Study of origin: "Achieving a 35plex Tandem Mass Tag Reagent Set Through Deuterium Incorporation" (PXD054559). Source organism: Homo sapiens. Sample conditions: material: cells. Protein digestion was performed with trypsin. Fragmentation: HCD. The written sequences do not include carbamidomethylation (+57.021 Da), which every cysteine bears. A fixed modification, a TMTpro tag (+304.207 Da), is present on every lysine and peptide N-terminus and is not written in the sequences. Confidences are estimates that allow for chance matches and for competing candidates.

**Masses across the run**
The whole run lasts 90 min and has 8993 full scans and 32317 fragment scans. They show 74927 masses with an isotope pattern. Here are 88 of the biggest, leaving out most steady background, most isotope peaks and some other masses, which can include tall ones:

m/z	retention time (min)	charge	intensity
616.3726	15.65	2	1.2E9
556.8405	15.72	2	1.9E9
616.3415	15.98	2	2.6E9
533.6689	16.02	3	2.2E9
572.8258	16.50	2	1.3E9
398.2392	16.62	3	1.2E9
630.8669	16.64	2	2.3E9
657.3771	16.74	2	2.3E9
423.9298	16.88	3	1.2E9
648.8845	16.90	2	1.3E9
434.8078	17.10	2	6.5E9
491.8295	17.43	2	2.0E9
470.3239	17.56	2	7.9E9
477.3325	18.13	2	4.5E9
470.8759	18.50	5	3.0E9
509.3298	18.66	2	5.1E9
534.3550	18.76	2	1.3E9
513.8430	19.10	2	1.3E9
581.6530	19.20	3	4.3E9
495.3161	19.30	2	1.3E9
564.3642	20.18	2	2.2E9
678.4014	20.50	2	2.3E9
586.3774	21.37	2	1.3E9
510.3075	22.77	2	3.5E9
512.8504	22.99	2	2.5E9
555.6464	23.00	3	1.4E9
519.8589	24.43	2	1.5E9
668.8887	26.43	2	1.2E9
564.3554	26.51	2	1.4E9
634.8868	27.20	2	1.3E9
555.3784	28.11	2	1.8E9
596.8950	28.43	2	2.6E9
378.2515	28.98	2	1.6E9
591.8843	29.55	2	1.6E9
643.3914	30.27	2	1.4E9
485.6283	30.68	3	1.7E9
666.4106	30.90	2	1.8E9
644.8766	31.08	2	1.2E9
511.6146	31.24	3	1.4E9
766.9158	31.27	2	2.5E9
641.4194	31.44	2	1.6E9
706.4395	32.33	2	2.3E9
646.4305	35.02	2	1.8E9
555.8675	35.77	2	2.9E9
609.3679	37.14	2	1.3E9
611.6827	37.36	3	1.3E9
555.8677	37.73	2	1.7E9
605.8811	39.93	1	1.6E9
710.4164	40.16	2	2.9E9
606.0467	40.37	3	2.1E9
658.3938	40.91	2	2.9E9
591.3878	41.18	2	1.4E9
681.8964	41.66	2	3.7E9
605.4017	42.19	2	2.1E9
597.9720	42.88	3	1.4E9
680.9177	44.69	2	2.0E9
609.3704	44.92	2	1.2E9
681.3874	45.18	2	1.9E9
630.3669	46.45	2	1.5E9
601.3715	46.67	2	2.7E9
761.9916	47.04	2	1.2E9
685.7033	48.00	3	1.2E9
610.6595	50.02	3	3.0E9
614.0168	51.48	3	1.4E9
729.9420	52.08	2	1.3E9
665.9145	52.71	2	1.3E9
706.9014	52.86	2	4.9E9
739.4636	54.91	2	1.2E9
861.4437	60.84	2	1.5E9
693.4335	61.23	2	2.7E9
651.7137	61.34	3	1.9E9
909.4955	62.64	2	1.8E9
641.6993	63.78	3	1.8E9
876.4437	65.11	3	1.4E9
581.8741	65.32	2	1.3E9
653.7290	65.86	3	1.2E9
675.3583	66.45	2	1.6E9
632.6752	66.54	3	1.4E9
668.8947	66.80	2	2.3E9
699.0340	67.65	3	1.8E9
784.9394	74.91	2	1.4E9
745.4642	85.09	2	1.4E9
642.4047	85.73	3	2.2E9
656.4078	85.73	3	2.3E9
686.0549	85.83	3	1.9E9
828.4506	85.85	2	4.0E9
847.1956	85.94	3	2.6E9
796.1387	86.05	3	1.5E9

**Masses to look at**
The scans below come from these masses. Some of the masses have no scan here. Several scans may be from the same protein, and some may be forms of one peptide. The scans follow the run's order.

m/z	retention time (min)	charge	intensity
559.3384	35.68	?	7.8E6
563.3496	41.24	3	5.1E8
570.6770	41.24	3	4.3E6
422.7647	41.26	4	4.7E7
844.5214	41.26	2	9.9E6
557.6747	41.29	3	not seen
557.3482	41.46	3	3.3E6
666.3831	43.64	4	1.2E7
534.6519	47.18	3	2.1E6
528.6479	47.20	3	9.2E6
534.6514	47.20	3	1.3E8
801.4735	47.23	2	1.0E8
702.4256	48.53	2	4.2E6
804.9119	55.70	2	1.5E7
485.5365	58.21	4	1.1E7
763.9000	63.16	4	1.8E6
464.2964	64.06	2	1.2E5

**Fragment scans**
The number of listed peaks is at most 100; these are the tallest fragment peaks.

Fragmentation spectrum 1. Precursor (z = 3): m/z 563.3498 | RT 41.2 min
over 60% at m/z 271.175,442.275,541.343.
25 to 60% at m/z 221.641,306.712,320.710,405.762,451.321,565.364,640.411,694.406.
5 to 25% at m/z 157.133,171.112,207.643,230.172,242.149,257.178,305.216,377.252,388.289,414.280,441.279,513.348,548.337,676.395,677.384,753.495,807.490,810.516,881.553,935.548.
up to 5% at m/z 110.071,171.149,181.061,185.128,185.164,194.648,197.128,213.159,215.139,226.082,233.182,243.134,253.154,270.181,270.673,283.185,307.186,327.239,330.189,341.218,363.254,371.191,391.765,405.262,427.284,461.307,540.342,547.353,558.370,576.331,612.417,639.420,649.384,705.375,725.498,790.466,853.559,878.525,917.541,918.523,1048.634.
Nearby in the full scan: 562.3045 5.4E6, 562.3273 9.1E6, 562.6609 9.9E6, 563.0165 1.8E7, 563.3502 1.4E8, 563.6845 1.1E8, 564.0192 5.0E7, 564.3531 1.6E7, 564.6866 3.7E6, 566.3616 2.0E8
Matches:
1. HVVLGAIENK	near certain
From: N-alpha-acetyltransferase 10 (NAA10, P41227)
Ion assignments: {"110.07": "imm H", "157.13": "AI-CO internal", "171.11": "LG internal", "185.13": "AI internal", "185.16": "VL-CO internal", "213.16": "VL internal", "215.14": "IE-CO internal", "221.64": "b(1)^2+", "242.15": "LGA internal", "243.13": "IE internal", "270.18": "VLG internal", "271.18": "b(2)^2+", "283.19": "y(2)^2+", "305.22": "whole tag", "320.71": "b(3)^2+", "341.22": "VLGA internal", "371.19": "GAIE internal", "377.25": "b(4)^2+", "405.76": "b(5)^2+", "414.28": "a(1)", "441.28": "b(6)^2+", "442.28": "b(1)", "451.32": "y(1)", "513.35": "a(2)", "541.34": "b(2)", "547.35": "y(2)-H2O", "548.34": "y(2)-NH3", "565.36": "y(2)", "612.42": "a(3)", "640.41": "b(3)", "676.40": "y(3)-H2O", "677.38": "y(3)-NH3", "694.41": "y(3)", "725.50": "a(4)", "753.50": "b(4)", "790.47": "y(4)-NH3", "807.49": "y(4)", "810.52": "b(5)", "853.56": "a(6)", "878.53": "y(5)", "881.55": "b(6)", "917.54": "y(6)-H2O", "918.52": "y(6)-NH3", "935.55": "y(6)", "1048.63": "y(7)"}

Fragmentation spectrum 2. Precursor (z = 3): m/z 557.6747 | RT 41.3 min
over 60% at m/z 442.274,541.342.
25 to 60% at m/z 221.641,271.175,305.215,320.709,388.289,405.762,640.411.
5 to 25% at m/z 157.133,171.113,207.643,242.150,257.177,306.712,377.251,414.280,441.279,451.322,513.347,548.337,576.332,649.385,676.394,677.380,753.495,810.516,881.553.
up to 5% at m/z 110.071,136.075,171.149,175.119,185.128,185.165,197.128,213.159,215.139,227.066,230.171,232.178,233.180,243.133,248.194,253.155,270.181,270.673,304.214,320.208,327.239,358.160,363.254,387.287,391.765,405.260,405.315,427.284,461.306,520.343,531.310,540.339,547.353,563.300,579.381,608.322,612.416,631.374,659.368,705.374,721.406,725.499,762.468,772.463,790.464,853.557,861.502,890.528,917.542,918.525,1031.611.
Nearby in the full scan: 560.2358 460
Relative to scan 1, the neutral mass is about 17.03 Da lighter. The peaks in common include that scan's b(3)^2+, b(4), b(4)^2+, b(5), b(5)^2+, b(6), b(6)^2+ and y(1). Shifted by that mass: scan 1's y(2) to 548.34, y(3) to 677.38, y(4) to 790.46, y(5) to 861.50, y(6) to 918.53.
Matches:
1. HVVLGAIEN[Ammonia-loss]K	likely
From: N-alpha-acetyltransferase 10 (NAA10, P41227), if the peptide is right
Ion assignments: {"110.07": "imm H", "157.13": "AI-CO internal", "171.11": "LG internal", "185.13": "AI internal", "185.17": "VL-CO internal", "213.16": "VL internal", "215.14": "IE-CO internal", "221.64": "b(1)^2+", "227.07": "EN[Ammonia-loss] internal", "242.15": "LGA internal", "243.13": "IE internal", "270.18": "VLG internal", "271.18": "b(2)^2+", "305.22": "whole tag", "320.71": "b(3)^2+", "377.25": "b(4)^2+", "405.76": "b(5)^2+", "414.28": "a(1)", "441.28": "b(6)^2+", "442.27": "b(1)", "451.32": "y(1)", "513.35": "a(2)", "531.31": "y(2)-NH3", "541.34": "b(2)", "548.34": "y(2)", "612.42": "a(3)", "640.41": "b(3)", "659.37": "y(3)-H2O", "677.38": "y(3)", "725.50": "a(4)", "753.50": "b(4)", "790.46": "y(4)", "810.52": "b(5)", "853.56": "a(6)", "861.50": "y(5)", "881.55": "b(6)", "918.53": "y(6)", "1031.61": "y(7)"}

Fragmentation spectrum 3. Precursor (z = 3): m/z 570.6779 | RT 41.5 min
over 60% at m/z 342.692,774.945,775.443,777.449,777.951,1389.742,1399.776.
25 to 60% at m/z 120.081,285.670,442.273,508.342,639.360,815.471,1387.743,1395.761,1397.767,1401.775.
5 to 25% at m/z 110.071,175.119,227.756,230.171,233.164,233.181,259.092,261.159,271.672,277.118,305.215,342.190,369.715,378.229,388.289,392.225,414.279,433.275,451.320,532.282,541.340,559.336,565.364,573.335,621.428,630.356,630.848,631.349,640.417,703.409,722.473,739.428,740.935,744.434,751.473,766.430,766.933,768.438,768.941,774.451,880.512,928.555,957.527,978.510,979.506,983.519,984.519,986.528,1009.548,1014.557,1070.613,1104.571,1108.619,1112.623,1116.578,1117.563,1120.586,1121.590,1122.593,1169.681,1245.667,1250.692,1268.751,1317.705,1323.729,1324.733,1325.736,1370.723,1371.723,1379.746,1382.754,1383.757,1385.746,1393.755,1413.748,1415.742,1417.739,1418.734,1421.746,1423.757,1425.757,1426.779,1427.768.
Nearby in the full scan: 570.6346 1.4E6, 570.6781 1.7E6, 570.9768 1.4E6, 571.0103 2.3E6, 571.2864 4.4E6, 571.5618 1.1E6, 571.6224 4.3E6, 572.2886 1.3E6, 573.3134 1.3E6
Matches:
1. HVVLGAIENK, carrying a sodium ion in place of a proton (+21.982 Da) at an undetermined site	toss-up
From: N-alpha-acetyltransferase 10 (NAA10, P41227), if the peptide is right
Ion assignments: {"110.07": "imm H", "305.22": "whole tag", "414.28": "a(1)", "442.27": "b(1)", "451.32": "y(1)", "541.34": "b(2)", "565.36": "y(2)", "573.34": "b(8)^2+", "630.36": "b(9)^2+", "640.42": "b(3)", "957.53": "y(6)", "1070.61": "y(7)", "1169.68": "y(8)", "1268.75": "y(9)"}

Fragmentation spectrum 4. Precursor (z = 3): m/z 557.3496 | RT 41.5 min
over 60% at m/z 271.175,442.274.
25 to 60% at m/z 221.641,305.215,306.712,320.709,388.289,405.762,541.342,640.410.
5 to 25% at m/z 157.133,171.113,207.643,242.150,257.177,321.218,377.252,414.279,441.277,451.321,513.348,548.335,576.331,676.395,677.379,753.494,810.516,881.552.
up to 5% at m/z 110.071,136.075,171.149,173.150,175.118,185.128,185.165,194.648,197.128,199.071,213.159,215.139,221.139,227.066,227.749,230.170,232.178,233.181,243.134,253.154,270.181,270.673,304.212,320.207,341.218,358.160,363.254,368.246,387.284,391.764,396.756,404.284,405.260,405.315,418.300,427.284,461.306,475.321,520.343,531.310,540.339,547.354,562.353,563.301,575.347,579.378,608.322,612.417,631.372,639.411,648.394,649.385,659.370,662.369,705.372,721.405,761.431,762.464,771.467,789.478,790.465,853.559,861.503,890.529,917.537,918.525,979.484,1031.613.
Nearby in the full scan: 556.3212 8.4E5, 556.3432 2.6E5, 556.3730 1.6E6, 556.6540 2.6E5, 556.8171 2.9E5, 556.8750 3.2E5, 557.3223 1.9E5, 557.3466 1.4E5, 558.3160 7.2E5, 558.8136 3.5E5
Matches: unidentified

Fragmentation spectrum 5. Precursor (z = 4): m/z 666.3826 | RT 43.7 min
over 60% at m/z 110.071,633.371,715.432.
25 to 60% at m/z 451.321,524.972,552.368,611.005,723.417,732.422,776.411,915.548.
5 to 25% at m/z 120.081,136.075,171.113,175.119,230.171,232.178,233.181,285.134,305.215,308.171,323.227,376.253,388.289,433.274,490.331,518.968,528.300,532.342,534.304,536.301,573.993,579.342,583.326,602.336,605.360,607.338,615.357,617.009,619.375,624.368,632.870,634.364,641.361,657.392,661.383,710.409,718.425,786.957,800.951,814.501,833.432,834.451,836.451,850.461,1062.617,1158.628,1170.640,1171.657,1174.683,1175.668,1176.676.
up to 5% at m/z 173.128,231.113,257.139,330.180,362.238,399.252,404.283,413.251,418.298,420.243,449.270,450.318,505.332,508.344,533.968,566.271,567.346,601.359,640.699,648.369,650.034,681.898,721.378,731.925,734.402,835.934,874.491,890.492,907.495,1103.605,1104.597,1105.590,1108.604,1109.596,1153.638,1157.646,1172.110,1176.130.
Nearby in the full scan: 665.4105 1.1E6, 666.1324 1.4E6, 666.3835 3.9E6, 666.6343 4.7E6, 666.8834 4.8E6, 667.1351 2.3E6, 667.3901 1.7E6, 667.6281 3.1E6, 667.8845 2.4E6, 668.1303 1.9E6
Matches:
1. AGVEN[Deamidated]GKPTHFTVYTK	near certain
From: Filamin-B (FLNB, O75369)
Ion assignments: {"110.07": "imm H", "120.08": "imm F", "136.08": "imm Y", "257.14": "HF-CO internal", "285.13": "HF internal", "305.22": "whole tag", "376.25": "b(1)", "433.27": "b(2)", "449.27": "y(5)-H2O^2+", "451.32": "y(1)", "490.33": "GK internal", "532.34": "b(3)", "534.30": "b(10)^3+", "552.37": "y(2)", "583.33": "b(11)^3+", "605.36": "N[Deamidated]GK internal", "617.01": "b(12)^3+", "624.37": "b(7)-H2O^2+", "633.37": "b(7)^2+", "650.03": "b(13)^3+", "661.38": "b(4)", "681.90": "b(8)^2+", "715.43": "y(3)", "723.42": "b(9)-H2O^2+", "732.42": "b(9)^2+", "734.40": "EN[Deamidated]GK internal", "776.41": "b(5)", "800.95": "b(10)^2+", "814.50": "y(4)", "833.43": "b(6)", "874.49": "b(11)^2+", "915.55": "y(5)", "1062.62": "y(6)"}

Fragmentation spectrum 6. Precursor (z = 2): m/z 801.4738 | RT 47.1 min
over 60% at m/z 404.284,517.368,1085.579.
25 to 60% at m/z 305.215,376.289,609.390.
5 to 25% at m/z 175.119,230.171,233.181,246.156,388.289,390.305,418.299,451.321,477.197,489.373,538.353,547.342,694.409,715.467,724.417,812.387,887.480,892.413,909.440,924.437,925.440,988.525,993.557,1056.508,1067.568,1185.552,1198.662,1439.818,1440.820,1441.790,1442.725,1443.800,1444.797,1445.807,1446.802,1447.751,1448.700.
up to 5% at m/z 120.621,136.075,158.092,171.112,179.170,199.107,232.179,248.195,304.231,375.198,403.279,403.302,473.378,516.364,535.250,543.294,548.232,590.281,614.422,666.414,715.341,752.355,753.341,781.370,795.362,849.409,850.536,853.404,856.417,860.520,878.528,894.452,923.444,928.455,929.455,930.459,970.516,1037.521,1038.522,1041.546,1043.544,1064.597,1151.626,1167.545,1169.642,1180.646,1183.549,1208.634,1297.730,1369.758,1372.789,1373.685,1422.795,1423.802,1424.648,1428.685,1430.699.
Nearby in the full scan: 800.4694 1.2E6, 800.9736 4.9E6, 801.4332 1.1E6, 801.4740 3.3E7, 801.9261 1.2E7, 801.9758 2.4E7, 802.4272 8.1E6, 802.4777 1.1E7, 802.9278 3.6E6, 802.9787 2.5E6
Matches:
1. VLPTYDASK	near certain
From: Filamin-B (FLNB, O75369)
Ion assignments: {"136.08": "imm Y", "171.11": "PT-CO internal", "199.11": "PT internal", "305.22": "whole tag", "376.29": "a(1)", "404.28": "b(1)", "451.32": "y(1)", "477.20": "PTYD internal", "489.37": "a(2)", "517.37": "b(2)", "538.35": "y(2)", "543.29": "y(7)^2+", "548.23": "PTYDA internal", "609.39": "y(3)", "614.42": "b(3)", "715.47": "b(4)", "724.42": "y(4)", "850.54": "a(5)", "860.52": "b(5)-H2O", "878.53": "b(5)", "887.48": "y(5)", "970.52": "y(6)-H2O", "988.53": "y(6)", "993.56": "b(6)", "1064.60": "b(7)", "1067.57": "y(7)-H2O", "1085.58": "y(7)", "1151.63": "b(8)", "1180.65": "y(8)-H2O", "1198.66": "y(8)"}

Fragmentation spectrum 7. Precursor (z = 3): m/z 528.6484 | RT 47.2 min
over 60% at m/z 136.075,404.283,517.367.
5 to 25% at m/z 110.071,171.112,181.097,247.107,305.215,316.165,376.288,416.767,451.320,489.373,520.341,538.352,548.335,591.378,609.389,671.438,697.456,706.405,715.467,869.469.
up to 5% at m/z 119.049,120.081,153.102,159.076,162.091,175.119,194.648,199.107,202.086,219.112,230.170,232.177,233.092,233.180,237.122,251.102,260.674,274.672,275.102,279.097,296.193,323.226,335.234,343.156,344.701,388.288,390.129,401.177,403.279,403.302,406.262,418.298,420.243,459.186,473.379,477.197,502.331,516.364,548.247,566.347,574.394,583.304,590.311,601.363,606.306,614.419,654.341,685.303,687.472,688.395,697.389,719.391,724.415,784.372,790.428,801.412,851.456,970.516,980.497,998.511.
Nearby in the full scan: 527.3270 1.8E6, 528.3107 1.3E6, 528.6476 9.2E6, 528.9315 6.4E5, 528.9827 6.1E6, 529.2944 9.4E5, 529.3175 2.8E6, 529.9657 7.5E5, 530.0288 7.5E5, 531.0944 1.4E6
Matches: no reliable match

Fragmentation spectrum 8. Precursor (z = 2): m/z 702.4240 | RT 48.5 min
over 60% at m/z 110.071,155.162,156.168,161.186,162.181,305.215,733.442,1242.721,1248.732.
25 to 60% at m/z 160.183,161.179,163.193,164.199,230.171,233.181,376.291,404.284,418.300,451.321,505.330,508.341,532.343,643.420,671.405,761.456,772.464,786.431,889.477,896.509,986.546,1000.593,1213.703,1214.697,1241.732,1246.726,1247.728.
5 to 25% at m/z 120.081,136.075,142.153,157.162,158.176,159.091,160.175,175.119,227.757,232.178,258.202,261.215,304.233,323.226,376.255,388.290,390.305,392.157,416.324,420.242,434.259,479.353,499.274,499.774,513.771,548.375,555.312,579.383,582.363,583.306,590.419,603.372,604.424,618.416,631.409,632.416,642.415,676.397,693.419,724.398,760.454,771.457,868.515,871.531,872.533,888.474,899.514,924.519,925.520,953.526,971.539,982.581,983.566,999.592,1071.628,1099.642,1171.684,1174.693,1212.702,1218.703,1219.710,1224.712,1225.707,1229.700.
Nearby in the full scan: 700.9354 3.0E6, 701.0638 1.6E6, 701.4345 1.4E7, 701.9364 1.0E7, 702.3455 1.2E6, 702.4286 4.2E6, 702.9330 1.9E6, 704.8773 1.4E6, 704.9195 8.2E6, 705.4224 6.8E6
Matches:
1. LSLDYGK	near certain
From: Tubulin alpha-8 chain (TUBA8, Q9NY65)
Ion assignments: {"136.08": "imm Y", "305.22": "whole tag", "390.31": "a(1)", "418.30": "b(1)", "451.32": "y(1)", "505.33": "b(2)", "508.34": "y(2)", "590.42": "a(3)", "618.42": "b(3)", "671.41": "y(3)", "693.42": "p-H2O^2+", "733.44": "b(4)", "786.43": "y(4)", "868.52": "a(5)", "896.51": "b(5)", "899.51": "y(5)", "953.53": "b(6)", "986.55": "y(6)"}

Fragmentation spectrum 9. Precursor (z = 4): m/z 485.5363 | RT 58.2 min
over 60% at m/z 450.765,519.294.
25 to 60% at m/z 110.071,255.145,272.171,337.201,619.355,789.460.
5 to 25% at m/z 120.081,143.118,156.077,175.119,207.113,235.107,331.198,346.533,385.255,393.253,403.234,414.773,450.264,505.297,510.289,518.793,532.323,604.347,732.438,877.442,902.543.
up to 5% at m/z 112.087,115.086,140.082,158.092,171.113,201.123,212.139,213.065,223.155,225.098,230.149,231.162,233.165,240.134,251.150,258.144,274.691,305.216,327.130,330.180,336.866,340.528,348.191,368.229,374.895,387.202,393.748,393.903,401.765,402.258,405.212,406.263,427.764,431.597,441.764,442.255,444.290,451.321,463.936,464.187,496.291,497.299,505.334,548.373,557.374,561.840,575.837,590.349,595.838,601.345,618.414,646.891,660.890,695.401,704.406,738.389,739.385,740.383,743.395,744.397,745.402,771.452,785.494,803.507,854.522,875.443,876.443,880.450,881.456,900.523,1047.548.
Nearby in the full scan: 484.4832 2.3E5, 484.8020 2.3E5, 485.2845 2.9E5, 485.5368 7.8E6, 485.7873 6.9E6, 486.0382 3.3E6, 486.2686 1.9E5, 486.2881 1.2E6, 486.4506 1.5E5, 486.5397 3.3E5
Matches:
1. RLPNN[Deamidated]HIGISFIPR	very likely
From: Filamin-B (FLNB, O75369)
Ion assignments: {"110.07": "imm H", "112.09": "imm R-NH3", "120.08": "imm F", "143.12": "IG-CO internal", "158.09": "y(1)-NH3", "171.11": "IG internal", "175.12": "y(1)", "201.12": "IS internal", "207.11": "SF-CO internal", "223.16": "HI-CO internal", "231.16": "b(1)^2+", "235.11": "SF internal", "240.13": "GIS-H2O internal", "251.15": "HI internal", "255.15": "y(2)-NH3", "258.14": "GIS internal", "272.17": "y(2)", "305.22": "whole tag", "327.13": "PNN[Deamidated] internal", "330.18": "ISF-H2O internal", "346.53": "b(6)^3+", "348.19": "ISF internal", "368.23": "y(3)-NH3", "385.26": "y(3)", "393.25": "b(4)^2+", "403.23": "b(8)^3+", "405.21": "GISF internal", "441.76": "b(5)-H2O^2+", "442.26": "b(5)-NH3^2+", "450.77": "b(5)^2+", "464.19": "PNN[Deamidated]H internal", "510.29": "b(6)-H2O^2+", "519.29": "b(6)^2+", "532.32": "y(4)", "557.37": "b(2)-NH3", "575.84": "b(7)^2+", "595.84": "b(8)-NH3^2+", "601.35": "y(5)-H2O", "604.35": "b(8)^2+", "619.36": "y(5)", "660.89": "b(9)^2+", "695.40": "b(10)-H2O^2+", "704.41": "b(10)^2+", "732.44": "y(6)", "771.45": "y(7)-H2O", "785.49": "b(4)", "789.46": "y(7)", "900.52": "b(5)", "902.54": "y(8)"}

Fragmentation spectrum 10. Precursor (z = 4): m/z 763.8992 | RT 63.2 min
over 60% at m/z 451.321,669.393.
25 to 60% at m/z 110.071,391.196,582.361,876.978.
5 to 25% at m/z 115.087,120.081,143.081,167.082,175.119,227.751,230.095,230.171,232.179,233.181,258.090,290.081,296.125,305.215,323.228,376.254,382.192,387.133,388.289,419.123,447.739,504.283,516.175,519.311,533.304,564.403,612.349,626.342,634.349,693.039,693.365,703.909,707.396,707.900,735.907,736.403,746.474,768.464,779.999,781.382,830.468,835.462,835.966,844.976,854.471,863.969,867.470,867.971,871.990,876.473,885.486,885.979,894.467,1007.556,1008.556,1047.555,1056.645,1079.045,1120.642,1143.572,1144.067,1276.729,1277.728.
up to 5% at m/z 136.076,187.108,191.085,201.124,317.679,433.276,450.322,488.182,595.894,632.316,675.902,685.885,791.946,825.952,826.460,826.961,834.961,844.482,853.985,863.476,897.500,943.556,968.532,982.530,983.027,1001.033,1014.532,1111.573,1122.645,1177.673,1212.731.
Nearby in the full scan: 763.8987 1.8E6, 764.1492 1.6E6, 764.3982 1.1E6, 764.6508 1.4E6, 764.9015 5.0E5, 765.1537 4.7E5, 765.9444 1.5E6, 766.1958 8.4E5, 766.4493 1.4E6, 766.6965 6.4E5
Matches:
1. AGSNM[Oxidation]LLIGVHGPTTPCEEVSMK	near certain
From: Filamin-B (FLNB, O75369)
Ion assignments: {"110.07": "imm H", "187.11": "VS internal", "230.10": "PC-CO internal", "258.09": "PC internal", "290.08": "CE internal", "305.22": "whole tag", "376.25": "b(1)", "387.13": "PCE internal", "419.12": "CEE internal", "433.28": "b(2)", "451.32": "y(1)", "488.18": "TPCE internal", "516.18": "PCEE internal", "582.36": "y(2)", "634.35": "b(4)", "669.39": "y(3)", "707.40": "b(11)^2+", "707.90": "b(11)^2+ isotope", "735.91": "b(12)^2+", "736.40": "b(12)^2+ isotope", "768.46": "y(4)", "781.38": "b(5)", "825.95": "b(14)-H2O^2+", "826.46": "b(14)-H2O^2+ isotope", "826.96": "b(14)-H2O^2+ 2nd isotope", "830.47": "b(6)-CH4SO", "834.96": "b(14)^2+", "835.46": "b(14)^2+ isotope", "835.97": "b(14)^2+ 2nd isotope", "876.47": "b(6)-H2O", "876.98": "b(15)-NH3^2+", "885.49": "b(15)^2+", "894.47": "b(6)", "897.50": "y(5)", "943.56": "b(7)-CH4SO", "1007.56": "b(7)", "1008.56": "b(7) isotope", "1014.53": "y(16)-H2O^2+", "1056.65": "b(8)-CH4SO", "1120.64": "b(8)", "1177.67": "b(9)", "1212.73": "b(10)-CH4SO", "1276.73": "b(10)", "1277.73": "b(10) isotope"}

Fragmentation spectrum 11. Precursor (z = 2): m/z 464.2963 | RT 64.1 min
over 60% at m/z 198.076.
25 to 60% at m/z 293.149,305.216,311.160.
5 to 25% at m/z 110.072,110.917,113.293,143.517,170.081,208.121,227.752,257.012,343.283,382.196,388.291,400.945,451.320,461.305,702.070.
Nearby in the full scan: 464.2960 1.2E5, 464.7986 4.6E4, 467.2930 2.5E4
Matches: no reliable match

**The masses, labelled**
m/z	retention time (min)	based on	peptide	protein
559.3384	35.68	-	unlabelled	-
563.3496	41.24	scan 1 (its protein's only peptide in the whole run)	HVVLGAIENK	NAA10 (rests on one peptide)
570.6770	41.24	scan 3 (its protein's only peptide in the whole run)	HVVLGAIENK and a sodium ion in place of a proton (+21.982 Da), position not fixed by the fragments (only a guess)	NAA10, if the peptide is right (rests on one peptide)
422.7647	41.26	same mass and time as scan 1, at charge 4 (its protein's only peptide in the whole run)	HVVLGAIENK	NAA10 (rests on one peptide)
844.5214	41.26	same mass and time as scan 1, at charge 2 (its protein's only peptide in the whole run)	HVVLGAIENK	NAA10 (rests on one peptide)
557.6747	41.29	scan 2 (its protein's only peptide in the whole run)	HVVLGAIEN[Ammonia-loss]K (uncertain)	NAA10, if the peptide is right (rests on one peptide)
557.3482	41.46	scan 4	unlabelled	-
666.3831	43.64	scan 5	AGVEN[Deamidated]GKPTHFTVYTK	FLNB
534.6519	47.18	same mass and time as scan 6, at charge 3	VLPTYDASK	FLNB
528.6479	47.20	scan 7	unlabelled	-
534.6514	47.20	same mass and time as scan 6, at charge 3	VLPTYDASK	FLNB
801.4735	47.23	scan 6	VLPTYDASK	FLNB
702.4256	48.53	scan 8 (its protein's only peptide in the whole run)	LSLDYGK	TUBA8 (rests on one peptide)
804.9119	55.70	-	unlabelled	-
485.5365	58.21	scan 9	RLPNN[Deamidated]HIGISFIPR	FLNB
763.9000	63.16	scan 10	AGSNM[Oxidation]LLIGVHGPTTPCEEVSMK	FLNB
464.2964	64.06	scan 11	unlabelled	-

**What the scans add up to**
- Scans 5, 6, 9 and 10: 4 peptides of Filamin-B (FLNB, O75369). These scans cover residues 858-873, 1511-1519, 1956-1969 and 2540-2562 of its 2602 residues.